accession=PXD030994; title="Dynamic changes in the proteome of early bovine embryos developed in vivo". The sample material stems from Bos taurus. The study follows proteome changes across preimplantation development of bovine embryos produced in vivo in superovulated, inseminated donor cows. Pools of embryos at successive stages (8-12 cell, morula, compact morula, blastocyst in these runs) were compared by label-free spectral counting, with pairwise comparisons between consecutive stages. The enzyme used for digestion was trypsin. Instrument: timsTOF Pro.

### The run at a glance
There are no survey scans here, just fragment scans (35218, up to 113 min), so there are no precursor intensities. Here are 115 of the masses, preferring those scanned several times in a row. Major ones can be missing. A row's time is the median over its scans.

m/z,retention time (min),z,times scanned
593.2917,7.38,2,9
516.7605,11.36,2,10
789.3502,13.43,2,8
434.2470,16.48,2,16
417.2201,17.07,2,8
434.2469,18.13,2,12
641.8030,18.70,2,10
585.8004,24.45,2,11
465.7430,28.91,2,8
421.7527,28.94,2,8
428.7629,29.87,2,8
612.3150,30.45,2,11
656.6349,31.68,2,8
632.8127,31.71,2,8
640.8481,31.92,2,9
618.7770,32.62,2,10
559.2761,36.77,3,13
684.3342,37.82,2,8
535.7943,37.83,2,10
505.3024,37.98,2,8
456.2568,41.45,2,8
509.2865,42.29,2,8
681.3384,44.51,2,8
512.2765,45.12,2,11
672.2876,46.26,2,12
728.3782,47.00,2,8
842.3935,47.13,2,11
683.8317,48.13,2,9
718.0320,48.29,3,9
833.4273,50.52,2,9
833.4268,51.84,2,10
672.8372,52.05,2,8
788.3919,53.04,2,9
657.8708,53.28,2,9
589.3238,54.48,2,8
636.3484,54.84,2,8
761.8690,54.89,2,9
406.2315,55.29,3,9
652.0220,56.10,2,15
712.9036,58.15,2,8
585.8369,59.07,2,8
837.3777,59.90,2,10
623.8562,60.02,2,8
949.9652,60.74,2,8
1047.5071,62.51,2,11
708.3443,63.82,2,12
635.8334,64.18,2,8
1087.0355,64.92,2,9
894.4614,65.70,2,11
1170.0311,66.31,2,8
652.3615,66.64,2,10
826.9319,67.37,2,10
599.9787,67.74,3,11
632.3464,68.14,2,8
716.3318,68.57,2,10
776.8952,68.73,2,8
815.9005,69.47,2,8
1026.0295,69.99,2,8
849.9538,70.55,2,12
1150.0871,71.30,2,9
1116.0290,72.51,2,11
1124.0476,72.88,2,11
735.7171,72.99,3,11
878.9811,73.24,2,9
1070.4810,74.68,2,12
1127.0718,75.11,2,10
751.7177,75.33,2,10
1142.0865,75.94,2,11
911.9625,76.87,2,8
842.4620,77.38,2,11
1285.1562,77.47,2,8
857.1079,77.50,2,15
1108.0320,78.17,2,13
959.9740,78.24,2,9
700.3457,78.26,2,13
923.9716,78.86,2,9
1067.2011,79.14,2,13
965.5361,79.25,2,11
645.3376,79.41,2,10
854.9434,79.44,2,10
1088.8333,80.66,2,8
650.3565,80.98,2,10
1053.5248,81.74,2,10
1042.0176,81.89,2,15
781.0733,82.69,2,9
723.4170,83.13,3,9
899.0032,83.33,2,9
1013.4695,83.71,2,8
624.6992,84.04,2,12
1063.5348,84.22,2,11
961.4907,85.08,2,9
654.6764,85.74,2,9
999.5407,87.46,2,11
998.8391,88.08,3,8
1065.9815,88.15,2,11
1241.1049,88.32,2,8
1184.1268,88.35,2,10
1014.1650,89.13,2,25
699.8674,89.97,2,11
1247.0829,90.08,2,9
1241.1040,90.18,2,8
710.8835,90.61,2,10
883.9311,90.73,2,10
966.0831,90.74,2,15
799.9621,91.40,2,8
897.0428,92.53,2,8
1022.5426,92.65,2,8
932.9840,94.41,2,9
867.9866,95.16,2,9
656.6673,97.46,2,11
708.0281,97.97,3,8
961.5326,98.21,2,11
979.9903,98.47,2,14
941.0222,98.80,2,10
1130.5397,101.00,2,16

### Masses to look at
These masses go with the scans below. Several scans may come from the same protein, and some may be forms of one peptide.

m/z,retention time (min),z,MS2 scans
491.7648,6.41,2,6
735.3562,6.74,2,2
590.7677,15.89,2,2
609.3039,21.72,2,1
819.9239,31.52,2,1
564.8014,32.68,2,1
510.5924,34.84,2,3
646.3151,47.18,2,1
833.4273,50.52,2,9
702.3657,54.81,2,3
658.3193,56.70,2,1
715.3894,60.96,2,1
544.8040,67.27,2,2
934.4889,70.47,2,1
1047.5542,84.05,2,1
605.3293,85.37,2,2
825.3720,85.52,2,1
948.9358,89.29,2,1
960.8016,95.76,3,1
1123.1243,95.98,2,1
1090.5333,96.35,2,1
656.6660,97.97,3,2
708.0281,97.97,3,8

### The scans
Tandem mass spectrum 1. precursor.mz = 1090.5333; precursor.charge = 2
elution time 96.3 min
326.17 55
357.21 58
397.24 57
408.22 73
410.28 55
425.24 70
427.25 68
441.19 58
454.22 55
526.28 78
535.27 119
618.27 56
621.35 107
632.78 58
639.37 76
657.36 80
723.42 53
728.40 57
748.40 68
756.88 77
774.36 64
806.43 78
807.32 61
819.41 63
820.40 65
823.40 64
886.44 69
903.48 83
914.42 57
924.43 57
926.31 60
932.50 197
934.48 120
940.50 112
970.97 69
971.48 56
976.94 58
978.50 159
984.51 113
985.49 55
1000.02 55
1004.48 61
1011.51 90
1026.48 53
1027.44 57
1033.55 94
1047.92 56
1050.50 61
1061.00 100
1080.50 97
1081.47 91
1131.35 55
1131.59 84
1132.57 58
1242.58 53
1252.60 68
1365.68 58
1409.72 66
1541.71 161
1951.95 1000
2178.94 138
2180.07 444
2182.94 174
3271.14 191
Fragment matches: 535.27 y5, 806.43 y8 +SAL, 934.48 y9 +Q, 1541.71 y14, 1951.95 y18, 326.17 b3 +DIP, 425.24 b4 +V, 526.28 b5 +T, 639.37 b6 +I, 984.51 b9 +MDV, 1131.59 b10 +F, 621.35 b6-H2O, 397.24 a4, 2180.07 precursor
Hits:
* DIPVTIMDVFDQSALSTEAK (confidence 99%)

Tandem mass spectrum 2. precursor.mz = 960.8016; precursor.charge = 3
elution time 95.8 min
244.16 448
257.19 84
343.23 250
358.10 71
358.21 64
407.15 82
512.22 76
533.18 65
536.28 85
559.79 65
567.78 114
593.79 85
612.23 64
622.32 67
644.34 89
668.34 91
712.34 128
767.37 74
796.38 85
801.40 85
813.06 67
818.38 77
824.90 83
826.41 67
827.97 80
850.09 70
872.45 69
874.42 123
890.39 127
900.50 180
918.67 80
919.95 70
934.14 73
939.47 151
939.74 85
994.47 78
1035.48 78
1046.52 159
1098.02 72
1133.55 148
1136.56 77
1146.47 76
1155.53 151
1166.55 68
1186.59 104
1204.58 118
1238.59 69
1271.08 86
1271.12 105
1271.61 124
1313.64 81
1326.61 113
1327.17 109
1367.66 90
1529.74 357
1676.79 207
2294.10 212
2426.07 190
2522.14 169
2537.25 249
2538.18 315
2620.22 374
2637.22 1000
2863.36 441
Fragment matches: 244.16 y2 +PK, 343.23 y3 +V, 1046.52 y9, 1133.55 y10 +S, 1204.58 y11 +A, 2537.25 y22, 1529.74 b13, 1676.79 b14 +F, 874.42 b15 2+ +A, 2538.18 b22, 2637.22 b23 +V, 1367.66 b24 2+ +P, 1186.59 y11-H2O, 593.79 y11-H2O 2+, 826.41 y15-NH3 2+, 2620.22 b23-NH3, 358.21 int(PFL), 512.22 int(LC[+57.0215]TH)
Hits:
* DLDPFLC[+57.0215]THLVFAFASM[+15.9949]SNNQIVPK (confidence 90%)

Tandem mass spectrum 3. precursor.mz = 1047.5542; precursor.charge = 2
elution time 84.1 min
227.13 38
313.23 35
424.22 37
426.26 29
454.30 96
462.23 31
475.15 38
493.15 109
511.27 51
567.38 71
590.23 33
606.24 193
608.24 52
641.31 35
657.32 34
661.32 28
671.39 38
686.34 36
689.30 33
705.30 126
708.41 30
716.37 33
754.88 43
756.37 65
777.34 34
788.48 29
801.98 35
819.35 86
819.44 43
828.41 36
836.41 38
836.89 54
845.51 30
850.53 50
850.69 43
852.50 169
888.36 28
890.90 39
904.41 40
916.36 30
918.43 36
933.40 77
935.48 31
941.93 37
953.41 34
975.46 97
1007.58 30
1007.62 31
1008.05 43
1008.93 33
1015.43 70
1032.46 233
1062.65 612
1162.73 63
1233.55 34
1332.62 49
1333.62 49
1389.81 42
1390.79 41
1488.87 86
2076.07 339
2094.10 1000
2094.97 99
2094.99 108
Fragment matches: 454.30 y4, 567.38 y5 +L, 852.50 y8 +PST, 1062.65 y10 +PL, 1389.81 y13 +NNV, 1488.87 y14 +V, 493.15 b4, 606.24 b5 +L, 705.30 b6 +V, 819.35 b7 +N, 933.40 b8 +N, 1032.46 b9 +V, 475.15 b4-H2O, 641.31 b6-CH4SO, 916.36 b8-NH3, 1015.43 b9-NH3, 2094.10 precursor
Hits:
* M[+15.9949]EDTLVNNVPLPSTLPLPK (confidence 99%)

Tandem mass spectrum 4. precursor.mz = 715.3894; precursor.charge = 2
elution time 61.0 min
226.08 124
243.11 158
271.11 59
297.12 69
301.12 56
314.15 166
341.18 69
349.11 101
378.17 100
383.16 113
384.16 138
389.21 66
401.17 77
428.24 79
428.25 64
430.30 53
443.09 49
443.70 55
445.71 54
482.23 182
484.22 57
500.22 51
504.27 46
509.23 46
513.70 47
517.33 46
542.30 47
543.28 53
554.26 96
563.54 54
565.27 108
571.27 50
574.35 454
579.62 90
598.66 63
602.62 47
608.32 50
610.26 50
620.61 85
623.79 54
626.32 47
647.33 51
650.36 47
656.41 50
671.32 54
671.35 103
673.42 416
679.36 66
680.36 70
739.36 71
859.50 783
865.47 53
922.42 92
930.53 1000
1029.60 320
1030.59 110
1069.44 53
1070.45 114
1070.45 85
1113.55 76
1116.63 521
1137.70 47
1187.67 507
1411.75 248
Fragment matches: 430.30 y4, 517.33 y5 +S, 574.35 y6 +G, 673.42 y7 +V, 859.50 y8 +W, 930.53 y9 +A, 1029.60 y10 +V, 1116.63 y11 +S, 1187.67 y12 +A, 243.11 b2 +NQ, 314.15 b3 +A, 401.17 b4 +S, 571.27 b6 +VA, 226.08 b2-NH3, 383.16 b4-H2O, 384.16 b4-NH3, 482.23 b5-H2O, 554.26 b6-NH3, 739.36 b7-H2O, 543.28 a6
Hits:
* NQASVAWVGSVAIK (confidence 99%)

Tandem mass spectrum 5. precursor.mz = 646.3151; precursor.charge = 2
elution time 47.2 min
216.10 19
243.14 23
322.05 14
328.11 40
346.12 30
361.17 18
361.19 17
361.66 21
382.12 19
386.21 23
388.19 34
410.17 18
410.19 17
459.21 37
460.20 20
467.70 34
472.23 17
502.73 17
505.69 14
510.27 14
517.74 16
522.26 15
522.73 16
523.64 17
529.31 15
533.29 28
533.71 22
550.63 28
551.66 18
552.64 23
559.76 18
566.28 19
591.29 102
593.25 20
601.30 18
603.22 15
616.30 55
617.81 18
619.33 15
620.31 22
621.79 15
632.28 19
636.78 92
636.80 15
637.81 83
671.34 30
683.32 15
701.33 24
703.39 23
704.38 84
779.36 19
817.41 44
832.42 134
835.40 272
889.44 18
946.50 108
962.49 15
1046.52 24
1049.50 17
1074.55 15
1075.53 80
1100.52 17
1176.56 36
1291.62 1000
Fragment matches: 591.29 y5, 704.38 y6 +L, 946.50 y8 +LE, 1075.53 y9 +E, 346.12 b3 +DTE, 459.21 b4 +L, 701.33 b6 +EL, 328.11 b3-H2O, 683.32 b6-H2O, 637.81 precursor-NH3 2+, 1291.62 precursor
Hits:
* DTELELESEVK (confidence 99%)

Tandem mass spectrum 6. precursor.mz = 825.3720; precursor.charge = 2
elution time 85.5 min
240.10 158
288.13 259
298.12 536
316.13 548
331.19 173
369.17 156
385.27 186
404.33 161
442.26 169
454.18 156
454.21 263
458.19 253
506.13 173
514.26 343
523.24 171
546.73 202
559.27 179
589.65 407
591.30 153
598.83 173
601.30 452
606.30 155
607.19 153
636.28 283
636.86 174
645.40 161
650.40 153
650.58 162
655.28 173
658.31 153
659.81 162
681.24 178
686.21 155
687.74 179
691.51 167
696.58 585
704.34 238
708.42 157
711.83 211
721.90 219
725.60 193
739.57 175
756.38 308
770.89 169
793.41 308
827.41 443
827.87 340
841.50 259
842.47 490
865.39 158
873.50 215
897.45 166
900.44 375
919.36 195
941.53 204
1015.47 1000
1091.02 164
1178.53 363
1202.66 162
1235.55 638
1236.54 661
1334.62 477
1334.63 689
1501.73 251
Fragment matches: 514.26 y4, 601.30 y5 +S, 900.44 y8 +DAI, 1015.47 y9 +D, 1178.53 y10 +Y, 1235.55 y11 +G, 1334.63 y12 +V, 316.13 b2 +EW, 298.12 b2-H2O, 454.21 b4-H2O, 288.13 a2, 1236.54 y11 isotope
Hits:
* EWVGYDDAISFGYK (confidence 99%)

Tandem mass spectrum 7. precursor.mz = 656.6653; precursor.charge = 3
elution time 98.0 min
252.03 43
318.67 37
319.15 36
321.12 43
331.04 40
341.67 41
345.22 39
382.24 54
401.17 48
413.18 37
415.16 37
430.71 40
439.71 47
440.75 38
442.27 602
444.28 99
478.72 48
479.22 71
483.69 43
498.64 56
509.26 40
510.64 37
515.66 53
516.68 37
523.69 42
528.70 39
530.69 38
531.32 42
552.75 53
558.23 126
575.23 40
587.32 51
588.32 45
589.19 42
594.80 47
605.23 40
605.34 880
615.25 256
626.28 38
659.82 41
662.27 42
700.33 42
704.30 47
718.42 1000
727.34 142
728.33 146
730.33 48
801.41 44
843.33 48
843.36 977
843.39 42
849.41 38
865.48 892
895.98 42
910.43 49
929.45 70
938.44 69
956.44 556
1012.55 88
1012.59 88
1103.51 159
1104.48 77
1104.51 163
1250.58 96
Fragment matches: 345.22 y3 +GLR, 442.27 y4 +P, 605.34 y5 +Y, 718.42 y6 +L, 865.48 y7 +F, 1012.55 y8 +F, 558.23 b5, 615.25 b6 +G, 728.33 b7 +L, 843.36 b8 +D, 956.44 b9 +L, 478.72 b9 2+, 1103.51 b10 +F, 1250.58 b11 +F, 413.18 b8-H2O 2+, 938.44 b9-H2O, 700.33 a7, 1104.51 b10 isotope
Hits:
* THGFDGLDLFFLYPGLR (confidence 99%)

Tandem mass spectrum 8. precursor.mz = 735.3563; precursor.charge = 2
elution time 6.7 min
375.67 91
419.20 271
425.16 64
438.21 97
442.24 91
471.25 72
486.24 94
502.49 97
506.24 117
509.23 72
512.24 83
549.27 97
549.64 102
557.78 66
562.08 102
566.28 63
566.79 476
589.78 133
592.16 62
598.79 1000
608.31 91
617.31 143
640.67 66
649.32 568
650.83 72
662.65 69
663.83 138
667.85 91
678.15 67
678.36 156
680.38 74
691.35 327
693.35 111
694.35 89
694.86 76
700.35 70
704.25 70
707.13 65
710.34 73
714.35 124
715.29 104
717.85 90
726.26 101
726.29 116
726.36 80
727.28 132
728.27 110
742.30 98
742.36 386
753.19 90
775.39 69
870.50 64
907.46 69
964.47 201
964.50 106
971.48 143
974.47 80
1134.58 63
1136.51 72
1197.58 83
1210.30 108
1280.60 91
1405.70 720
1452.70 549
Fragment matches: 419.20 y3 +PM[+15.9949]R, 506.24 y4 +S, 742.36 y6 +HV, 971.48 y8 +TQ, 486.24 y8 2+, 598.79 y10 2+ +PQ, 649.32 y11 2+ +T, 964.47 b9, 442.24 y4-CH4SO, 566.79 y10-CH4SO 2+, 589.78 y10-H2O 2+, 1280.60 y11-NH3, 617.31 y11-CH4SO 2+, 710.34 b7-H2O, 726.36 precursor-H2O 2+, 691.35 int(PQTQHV)
Hits:
* ATTPQTQHVSPM[+15.9949]R (confidence 99%)

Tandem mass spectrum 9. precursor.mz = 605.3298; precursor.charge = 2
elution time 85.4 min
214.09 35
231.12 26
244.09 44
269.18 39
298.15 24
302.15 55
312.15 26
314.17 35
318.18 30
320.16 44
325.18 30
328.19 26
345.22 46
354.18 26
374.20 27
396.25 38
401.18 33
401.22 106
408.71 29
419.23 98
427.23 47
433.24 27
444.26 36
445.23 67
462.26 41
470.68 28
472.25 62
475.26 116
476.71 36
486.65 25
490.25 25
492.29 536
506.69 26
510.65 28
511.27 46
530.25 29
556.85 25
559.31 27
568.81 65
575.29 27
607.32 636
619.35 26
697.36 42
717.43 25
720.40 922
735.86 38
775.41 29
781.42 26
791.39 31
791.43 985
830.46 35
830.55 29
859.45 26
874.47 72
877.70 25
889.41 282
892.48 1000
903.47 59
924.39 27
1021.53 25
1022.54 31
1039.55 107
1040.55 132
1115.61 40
Fragment matches: 345.22 y3 +GLR, 492.29 y4 +F, 607.32 y5 +D, 720.40 y6 +I, 791.43 y7 +A, 892.48 y8 +T, 1039.55 y9 +F, 318.18 b3 +GLF, 419.23 b4 +T, 328.19 y3-NH3, 475.26 y4-NH3, 874.47 y8-H2O, 1021.53 y9-H2O, 511.27 y9-H2O 2+, 401.22 b4-H2O, 472.25 b5-H2O, 320.16 int(FTA), 433.24 int(LFTA), 1040.55 y9 isotope
Hits:
* GLFTAIDFGLR (confidence 99%)

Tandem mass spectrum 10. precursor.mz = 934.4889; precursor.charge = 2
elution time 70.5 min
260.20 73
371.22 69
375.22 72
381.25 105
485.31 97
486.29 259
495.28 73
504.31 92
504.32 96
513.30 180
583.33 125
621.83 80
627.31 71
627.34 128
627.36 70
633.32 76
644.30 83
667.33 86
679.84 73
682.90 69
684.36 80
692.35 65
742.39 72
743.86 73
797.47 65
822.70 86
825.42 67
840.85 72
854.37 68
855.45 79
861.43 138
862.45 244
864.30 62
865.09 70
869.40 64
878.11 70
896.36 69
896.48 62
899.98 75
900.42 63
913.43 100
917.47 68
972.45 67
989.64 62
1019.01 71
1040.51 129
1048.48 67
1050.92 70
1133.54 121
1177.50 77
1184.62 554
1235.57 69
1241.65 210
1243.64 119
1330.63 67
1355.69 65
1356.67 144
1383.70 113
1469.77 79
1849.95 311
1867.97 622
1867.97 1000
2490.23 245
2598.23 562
Fragment matches: 260.20 y2 +IK, 486.29 y4 +PE, 862.45 y8, 1184.62 y11 +PPQ, 1241.65 y12 +G, 1355.69 y13 +N, 513.30 b6, 627.34 b7 +N, 684.36 b8 +G, 371.22 y3-H2O, 495.28 b6-H2O, 667.33 b8-NH3, 861.43 b10-NH3, 485.31 a6, 1867.97 precursor
Hits:
* AAGSLLNGPPQFSAAPEIK (confidence 90%)

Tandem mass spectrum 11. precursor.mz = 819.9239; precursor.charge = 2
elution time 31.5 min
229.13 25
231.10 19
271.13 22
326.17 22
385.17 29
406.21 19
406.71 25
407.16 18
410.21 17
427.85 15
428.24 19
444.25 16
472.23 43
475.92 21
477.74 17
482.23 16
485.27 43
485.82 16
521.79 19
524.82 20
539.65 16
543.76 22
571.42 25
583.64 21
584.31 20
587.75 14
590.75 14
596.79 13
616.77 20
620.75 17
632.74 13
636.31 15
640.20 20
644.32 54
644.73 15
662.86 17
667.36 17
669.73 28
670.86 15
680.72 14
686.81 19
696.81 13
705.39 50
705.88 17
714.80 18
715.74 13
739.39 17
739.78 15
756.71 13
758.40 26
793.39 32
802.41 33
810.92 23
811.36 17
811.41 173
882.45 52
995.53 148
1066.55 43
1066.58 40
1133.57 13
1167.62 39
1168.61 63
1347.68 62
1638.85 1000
Fragment matches: 811.41 y7, 406.21 y7 2+, 882.45 y8 +A, 995.53 y9 +L, 1066.58 y10 +A, 1167.62 y11 +T, 584.31 y11 2+, 231.10 b2 +TE, 472.23 b4 +LQ, 644.32 b6 +TA, 1066.55 b10, 793.39 y7-H2O, 326.17 b3-H2O, 739.39 b7-H2O, 444.25 a4, 810.92 precursor-H2O 2+, 1638.85 precursor
Hits:
* TELQTALAHTQQAAR (confidence 99%)

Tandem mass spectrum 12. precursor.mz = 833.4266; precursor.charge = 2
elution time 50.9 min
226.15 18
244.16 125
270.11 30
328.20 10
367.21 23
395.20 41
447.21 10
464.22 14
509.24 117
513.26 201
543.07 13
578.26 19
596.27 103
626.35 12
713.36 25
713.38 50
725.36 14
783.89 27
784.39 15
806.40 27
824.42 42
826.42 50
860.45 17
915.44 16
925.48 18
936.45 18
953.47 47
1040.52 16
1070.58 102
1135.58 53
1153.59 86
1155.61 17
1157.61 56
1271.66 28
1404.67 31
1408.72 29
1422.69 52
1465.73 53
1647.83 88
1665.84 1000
Fragment matches: 244.16 y2 +PK, 513.26 y5 +PGD, 626.35 y6 +L, 713.38 y7 +S, 860.45 y8 +F, 1070.58 y10 +PL, 1157.61 y11 +S, 1271.66 y12 +N, 1408.72 y13 +H, 1465.73 y14 +G, 783.89 y15 2+ +T, 395.20 b4, 509.24 b5 +N, 596.27 b6 +S, 806.40 b8 +PL, 953.47 b9 +F, 1040.52 b10 +S, 1153.59 b11 +L, 1422.69 b14 +PGD, 226.15 y2-H2O, 578.26 b6-H2O, 936.45 b9-NH3, 1135.58 b11-H2O, 1404.67 b14-H2O, 925.48 a9, 824.42 precursor-H2O 2+, 1665.84 precursor, 270.11 int(PGD)
Hits:
* VTGHNSPLFSLPGDPK (confidence 99%)

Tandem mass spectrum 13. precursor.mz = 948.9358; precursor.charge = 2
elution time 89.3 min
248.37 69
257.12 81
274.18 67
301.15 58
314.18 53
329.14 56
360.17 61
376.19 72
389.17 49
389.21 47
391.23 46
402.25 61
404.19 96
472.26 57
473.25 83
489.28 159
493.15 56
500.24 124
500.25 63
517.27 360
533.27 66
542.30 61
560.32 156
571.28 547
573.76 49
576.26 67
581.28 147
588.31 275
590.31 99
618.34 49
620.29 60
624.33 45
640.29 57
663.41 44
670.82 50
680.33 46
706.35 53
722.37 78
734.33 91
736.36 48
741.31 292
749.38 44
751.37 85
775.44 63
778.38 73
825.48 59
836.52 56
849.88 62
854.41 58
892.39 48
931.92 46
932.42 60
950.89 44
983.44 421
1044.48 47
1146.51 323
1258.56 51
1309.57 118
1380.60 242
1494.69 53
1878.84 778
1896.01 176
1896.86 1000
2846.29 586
Fragment matches: 274.18 y2 +VR, 581.28 y4 +C[+57.0215]F, 741.31 y5 +C[+57.0215], 854.41 y6 +I, 983.44 y7 +E, 1146.51 y8 +Y, 573.76 y8 2+, 1309.57 y9 +Y, 1380.60 y10 +A, 257.12 b3 +QAG, 404.19 b4 +F, 517.27 b5 +L, 588.31 b6 +A, 751.37 b7 +Y, 500.25 b5-NH3, 571.28 b6-NH3, 734.33 b7-NH3, 376.19 a4, 489.28 a5, 560.32 a6, 1896.86 precursor, 389.21 int(AGFL)
Hits:
* QAGFLAYYEIC[+57.0215]C[+57.0215]FVR (confidence 99%)

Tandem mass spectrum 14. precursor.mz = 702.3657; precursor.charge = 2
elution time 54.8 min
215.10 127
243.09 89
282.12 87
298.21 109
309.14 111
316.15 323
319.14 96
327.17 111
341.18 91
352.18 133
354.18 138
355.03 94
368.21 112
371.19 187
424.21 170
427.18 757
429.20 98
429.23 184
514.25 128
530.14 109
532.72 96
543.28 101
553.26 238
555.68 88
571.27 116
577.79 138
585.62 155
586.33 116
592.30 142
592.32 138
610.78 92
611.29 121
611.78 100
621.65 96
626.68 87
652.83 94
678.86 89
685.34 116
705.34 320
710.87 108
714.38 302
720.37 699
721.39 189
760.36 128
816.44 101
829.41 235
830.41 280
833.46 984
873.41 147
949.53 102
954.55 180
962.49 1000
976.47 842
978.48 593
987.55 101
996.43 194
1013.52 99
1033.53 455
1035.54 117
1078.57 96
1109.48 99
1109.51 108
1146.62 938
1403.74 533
Fragment matches: 592.32 y5, 720.37 y6 +Q, 833.46 y7 +L, 962.49 y8 +E, 1033.53 y9 +A, 1146.62 y10 +L, 371.19 b3 +EQL, 571.27 b5 +AE, 352.18 y6-NH3 2+, 816.44 y7-NH3, 424.21 b4-H2O, 553.26 b5-H2O, 543.28 a5, 319.14 int(NGF)
Hits:
* EQLAELQNGFVR (confidence 99%)

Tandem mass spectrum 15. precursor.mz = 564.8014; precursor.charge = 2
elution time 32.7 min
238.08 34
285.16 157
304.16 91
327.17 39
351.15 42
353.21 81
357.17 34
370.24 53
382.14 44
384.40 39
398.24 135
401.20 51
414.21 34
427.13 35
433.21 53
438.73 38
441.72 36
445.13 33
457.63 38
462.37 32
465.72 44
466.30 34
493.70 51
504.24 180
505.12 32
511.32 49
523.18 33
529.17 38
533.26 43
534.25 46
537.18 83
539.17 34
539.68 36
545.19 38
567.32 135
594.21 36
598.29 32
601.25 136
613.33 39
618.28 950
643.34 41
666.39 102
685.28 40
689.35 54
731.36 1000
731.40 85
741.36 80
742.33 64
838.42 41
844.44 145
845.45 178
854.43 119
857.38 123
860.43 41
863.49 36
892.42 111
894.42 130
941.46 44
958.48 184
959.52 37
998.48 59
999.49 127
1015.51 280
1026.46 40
Fragment matches: 304.16 y2 +ER, 433.21 y3 +E, 504.24 y4 +A, 618.28 y5 +N, 731.36 y6 +I, 844.44 y7 +L, 958.48 y8 +N, 1015.51 y9 +G, 285.16 b3 +LGN, 398.24 b4 +L, 511.32 b5 +I, 601.25 y5-NH3, 414.21 y7-NH3 2+, 941.46 y8-NH3, 998.48 y9-NH3, 370.24 a4
Hits:
* LGNLINAEER (confidence 99%)

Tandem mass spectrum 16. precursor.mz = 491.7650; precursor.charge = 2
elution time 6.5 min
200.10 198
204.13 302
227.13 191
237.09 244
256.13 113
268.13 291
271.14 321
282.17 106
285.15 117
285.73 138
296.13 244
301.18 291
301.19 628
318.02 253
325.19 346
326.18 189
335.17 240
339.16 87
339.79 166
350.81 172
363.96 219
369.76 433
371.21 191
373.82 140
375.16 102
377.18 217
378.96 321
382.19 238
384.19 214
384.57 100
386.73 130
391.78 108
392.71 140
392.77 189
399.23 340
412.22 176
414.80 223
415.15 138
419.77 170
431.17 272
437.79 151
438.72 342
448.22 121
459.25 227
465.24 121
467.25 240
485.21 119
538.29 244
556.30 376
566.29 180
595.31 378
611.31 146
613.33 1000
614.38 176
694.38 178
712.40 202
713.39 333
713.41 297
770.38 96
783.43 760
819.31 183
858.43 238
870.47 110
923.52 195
Fragment matches: 204.13 y2 +GK, 301.19 y3 +P, 459.25 y5 +AS, 556.30 y6 +P, 613.33 y7 +G, 712.40 y8 +V, 783.43 y9 +A, 200.10 b2 +AQ, 271.14 b3 +A, 595.31 b7, 694.38 y8-H2O, 256.13 int(PAS)
Hits:
* AQAVGPASPGK (confidence 99%)

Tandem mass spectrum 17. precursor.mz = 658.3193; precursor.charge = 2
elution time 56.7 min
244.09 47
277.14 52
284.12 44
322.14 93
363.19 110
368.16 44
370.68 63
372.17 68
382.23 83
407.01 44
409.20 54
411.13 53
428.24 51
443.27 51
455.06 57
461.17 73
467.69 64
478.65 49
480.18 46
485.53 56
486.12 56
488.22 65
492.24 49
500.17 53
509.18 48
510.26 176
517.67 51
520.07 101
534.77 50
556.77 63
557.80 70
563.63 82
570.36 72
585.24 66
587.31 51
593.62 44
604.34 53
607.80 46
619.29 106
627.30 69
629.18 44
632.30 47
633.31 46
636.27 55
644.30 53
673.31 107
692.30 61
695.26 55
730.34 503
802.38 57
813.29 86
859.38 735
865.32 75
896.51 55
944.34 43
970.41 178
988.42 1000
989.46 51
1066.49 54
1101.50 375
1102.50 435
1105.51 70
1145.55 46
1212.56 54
Fragment matches: 363.19 y3 +TDK, 510.26 y4 +F, 673.31 y5 +Y, 730.34 y6 +G, 859.38 y7 +E, 988.42 y8 +E, 1101.50 y9 +L, 607.80 y10 2+ +L, 970.41 y8-H2O, 368.16 int(GYF), 372.17 int(LEE)
Hits:
* TLLEEGYFTDK (confidence 99%)

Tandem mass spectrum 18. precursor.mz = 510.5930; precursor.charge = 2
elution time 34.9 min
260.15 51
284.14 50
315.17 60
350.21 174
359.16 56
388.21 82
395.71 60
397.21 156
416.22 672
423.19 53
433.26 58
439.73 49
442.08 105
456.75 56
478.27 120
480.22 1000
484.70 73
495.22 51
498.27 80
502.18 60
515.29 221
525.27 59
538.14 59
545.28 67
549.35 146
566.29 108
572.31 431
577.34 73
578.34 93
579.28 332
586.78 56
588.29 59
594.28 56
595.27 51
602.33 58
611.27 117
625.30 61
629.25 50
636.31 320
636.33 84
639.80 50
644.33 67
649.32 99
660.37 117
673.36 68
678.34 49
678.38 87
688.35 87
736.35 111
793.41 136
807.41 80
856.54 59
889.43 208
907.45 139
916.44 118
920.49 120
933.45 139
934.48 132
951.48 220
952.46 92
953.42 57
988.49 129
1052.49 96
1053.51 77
Fragment matches: none
Hits: unknown

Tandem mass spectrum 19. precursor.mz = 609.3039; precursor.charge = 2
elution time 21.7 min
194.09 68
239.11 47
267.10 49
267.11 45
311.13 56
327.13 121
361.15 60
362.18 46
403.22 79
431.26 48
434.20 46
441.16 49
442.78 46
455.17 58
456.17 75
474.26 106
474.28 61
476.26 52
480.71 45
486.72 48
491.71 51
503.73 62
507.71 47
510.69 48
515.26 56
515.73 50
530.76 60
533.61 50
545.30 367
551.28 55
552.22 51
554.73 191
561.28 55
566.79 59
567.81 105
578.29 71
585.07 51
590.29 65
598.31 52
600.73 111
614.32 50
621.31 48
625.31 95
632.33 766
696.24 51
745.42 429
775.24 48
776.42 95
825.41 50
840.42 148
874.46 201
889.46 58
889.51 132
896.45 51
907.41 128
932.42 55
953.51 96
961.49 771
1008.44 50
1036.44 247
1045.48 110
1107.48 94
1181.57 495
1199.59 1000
Fragment matches: 403.22 y3 +VER, 474.26 y4 +A, 545.30 y5 +A, 632.33 y6 +S, 745.42 y7 +L, 874.46 y8 +E, 961.49 y9 +S, 614.32 y6-H2O, 239.11 b2-H2O, 327.13 b3-NH3, 456.17 b4-NH3, 896.45 b9-H2O
Hits:
* QQSELSAAVER (confidence 99%)

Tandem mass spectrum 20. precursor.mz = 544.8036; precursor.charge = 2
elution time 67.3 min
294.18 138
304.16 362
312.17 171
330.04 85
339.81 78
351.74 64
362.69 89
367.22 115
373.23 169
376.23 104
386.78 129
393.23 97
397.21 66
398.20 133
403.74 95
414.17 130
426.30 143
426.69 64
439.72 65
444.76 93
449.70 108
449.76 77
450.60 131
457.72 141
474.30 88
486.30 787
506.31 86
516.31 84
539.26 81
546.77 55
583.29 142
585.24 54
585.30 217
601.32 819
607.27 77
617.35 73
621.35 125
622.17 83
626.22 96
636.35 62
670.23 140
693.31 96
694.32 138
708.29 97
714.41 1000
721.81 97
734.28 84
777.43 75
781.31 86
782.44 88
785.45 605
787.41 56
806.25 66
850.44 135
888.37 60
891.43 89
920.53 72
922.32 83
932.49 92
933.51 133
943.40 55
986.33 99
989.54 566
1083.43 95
Fragment matches: 373.23 y3 +PTR, 486.30 y4 +L, 601.32 y5 +D, 714.41 y6 +L, 785.45 y7 +A, 393.23 y7 2+, 989.54 y9 +GF, 304.16 b3 +VGF, 585.30 b6-H2O
Hits:
* VGFALDLPTR (confidence 99%)

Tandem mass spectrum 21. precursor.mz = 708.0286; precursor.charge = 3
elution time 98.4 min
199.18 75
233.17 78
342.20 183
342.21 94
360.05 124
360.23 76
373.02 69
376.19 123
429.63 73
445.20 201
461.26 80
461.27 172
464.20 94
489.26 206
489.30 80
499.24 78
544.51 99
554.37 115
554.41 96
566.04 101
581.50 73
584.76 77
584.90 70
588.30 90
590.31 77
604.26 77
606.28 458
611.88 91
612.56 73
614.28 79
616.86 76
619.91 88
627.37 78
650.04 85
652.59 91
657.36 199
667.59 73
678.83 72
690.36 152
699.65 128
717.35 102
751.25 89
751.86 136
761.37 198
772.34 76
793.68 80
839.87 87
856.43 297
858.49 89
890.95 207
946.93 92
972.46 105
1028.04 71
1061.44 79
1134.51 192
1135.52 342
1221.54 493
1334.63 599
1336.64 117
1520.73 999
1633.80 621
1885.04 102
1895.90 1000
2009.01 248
Fragment matches: 606.28 y5, 856.43 y7 +LH, 1134.51 y9 +YD, 1221.54 y10 +S, 1334.63 y11 +L, 717.35 y12 2+ +V, 1520.73 y13 +S, 1633.80 y14 +I, 890.95 y15 2+ +F, 1895.90 y16 +D, 2009.01 y17 +L, 342.21 b3 +LLD, 489.26 b4 +F, 445.20 y3-NH3, 751.86 y13-H2O 2+, 199.18 a2, 461.27 a4, 376.19 int(LDF)
Hits:
* LLDFISVLSYDLHGSWEK (confidence 99%)

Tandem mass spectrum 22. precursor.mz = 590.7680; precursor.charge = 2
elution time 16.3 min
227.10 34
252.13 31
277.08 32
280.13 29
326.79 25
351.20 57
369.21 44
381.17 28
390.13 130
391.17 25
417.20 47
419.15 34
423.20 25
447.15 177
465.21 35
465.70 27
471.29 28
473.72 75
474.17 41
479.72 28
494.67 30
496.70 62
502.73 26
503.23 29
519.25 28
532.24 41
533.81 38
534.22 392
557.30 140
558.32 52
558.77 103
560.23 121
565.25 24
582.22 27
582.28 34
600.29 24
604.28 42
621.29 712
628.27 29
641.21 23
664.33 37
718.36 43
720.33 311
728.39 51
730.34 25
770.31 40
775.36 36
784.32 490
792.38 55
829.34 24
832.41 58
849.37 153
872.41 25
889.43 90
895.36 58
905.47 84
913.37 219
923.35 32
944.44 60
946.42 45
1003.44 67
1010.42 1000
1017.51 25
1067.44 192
Fragment matches: 423.20 y3 +M[+15.9949]TR, 621.29 y5 +PT, 784.32 y6 +M[+31.9898], 913.37 y7 +E, 1010.42 y8 +P, 1067.44 y9 +G, 534.22 y9 2+, 560.23 b5, 557.30 y5-CH4SO, 604.28 y5-NH3, 720.33 y6-CH4SO, 849.37 y7-CH4SO, 895.36 y7-H2O, 496.70 y8-H2O 2+, 1003.44 y9-CH4SO, 227.10 int(PE), 390.13 int(PEM[+31.9898]), 447.15 int(GPEM[+31.9898])
Hits:
* IGPEM[+31.9898]PTM[+15.9949]TR (confidence 90%)

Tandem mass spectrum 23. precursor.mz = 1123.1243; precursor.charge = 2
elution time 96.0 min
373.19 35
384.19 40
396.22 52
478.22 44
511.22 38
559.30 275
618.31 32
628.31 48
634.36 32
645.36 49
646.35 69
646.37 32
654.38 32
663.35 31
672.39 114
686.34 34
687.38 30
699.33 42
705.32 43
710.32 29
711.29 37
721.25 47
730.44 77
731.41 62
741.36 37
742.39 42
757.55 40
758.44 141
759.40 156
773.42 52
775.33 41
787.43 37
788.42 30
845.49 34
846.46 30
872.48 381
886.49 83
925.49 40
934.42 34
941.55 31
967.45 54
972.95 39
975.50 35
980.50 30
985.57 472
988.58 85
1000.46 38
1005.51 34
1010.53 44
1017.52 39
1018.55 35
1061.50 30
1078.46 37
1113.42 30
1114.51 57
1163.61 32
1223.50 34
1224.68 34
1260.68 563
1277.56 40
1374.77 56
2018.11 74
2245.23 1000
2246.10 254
Fragment matches: 559.30 y5, 672.39 y6 +L, 1163.61 y11, 1260.68 y12 +P, 687.38 y13 2+ +I, 2018.11 y19, 396.22 b5, 759.40 b8 +SYL, 872.48 b9 +L, 985.57 b10 +I, 1224.68 b13 +PAA, 654.38 y6-H2O, 628.31 b7-H2O, 731.41 a8, 2245.23 precursor, 645.36 int(PASYLL)
Hits:
* AGVPASYLLIPAASYVLPEVSK (confidence 90%)

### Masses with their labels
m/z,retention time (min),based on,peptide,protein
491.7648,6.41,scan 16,AQAVGPASPGK,OVGP1
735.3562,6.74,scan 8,ATTPQTQHVSPM[+15.9949]R,EEF1D
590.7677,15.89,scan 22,IGPEM[+31.9898]PTM[+15.9949]TR,OVGP1
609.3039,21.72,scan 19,QQSELSAAVER,PRRC2C
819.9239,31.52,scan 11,TELQTALAHTQQAAR,GOLGA2
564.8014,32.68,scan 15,LGNLINAEER,MSH6
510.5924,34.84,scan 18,unlabelled,-
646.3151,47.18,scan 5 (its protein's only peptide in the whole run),DTELELESEVK,NBN (rests on one peptide)
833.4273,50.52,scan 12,VTGHNSPLFSLPGDPK,OVGP1
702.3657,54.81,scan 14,EQLAELQNGFVR,GOLGA2
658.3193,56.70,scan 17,TLLEEGYFTDK,MSH6
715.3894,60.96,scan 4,NQASVAWVGSVAIK,SMPD1
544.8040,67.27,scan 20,VGFALDLPTR,WBP11
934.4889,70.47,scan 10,AAGSLLNGPPQFSAAPEIK,CNOT3
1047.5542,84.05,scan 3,M[+15.9949]EDTLVNNVPLPSTLPLPK,PRRC2C
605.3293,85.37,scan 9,GLFTAIDFGLR,SMPD1
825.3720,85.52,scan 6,EWVGYDDAISFGYK,OVGP1
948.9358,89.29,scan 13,QAGFLAYYEIC[+57.0215]C[+57.0215]FVR,OVGP1
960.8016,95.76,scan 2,DLDPFLC[+57.0215]THLVFAFASM[+15.9949]SNNQIVPK,OVGP1
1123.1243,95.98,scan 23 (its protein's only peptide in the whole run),AGVPASYLLIPAASYVLPEVSK,EIF2B4 (rests on one peptide)
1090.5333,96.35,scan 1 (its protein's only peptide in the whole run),DIPVTIMDVFDQSALSTEAK,SPG21 (rests on one peptide)
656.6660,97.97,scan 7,THGFDGLDLFFLYPGLR,OVGP1
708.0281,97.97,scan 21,LLDFISVLSYDLHGSWEK,OVGP1

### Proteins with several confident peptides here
- Scans 2, 6, 7, 12, 13, 16, 21 and 22: 8 peptides of Oviduct-specific glycoprotein (OVGP1, Q28042). These scans cover residues 42-66, 127-143, 201-234, 276-286, 290-304, 324-337 and 403-412 of its 537 residues.
- Scans 3 and 19: 2 peptides of Proline rich coiled-coil 2C (PRRC2C, G3X6B2). These scans cover residues 452-462 and 2186-2204 of its 2878 residues.
- Scans 4 and 9: 2 peptides of Sphingomyelin phosphodiesterase (SMPD1, Q0VD19). These scans cover residues 90-114 of its 625 residues.
- Scans 11 and 14: 2 peptides of Golgin A2 (GOLGA2, A0A3Q1LTM9). These scans cover residues 265-279 and 580-591 of its 1032 residues.
- Scans 15 and 17: 2 peptides of DNA mismatch repair protein (MSH6, A0AAA9SZP1). These scans cover residues 653-663 and 1032-1041 of its 1378 residues.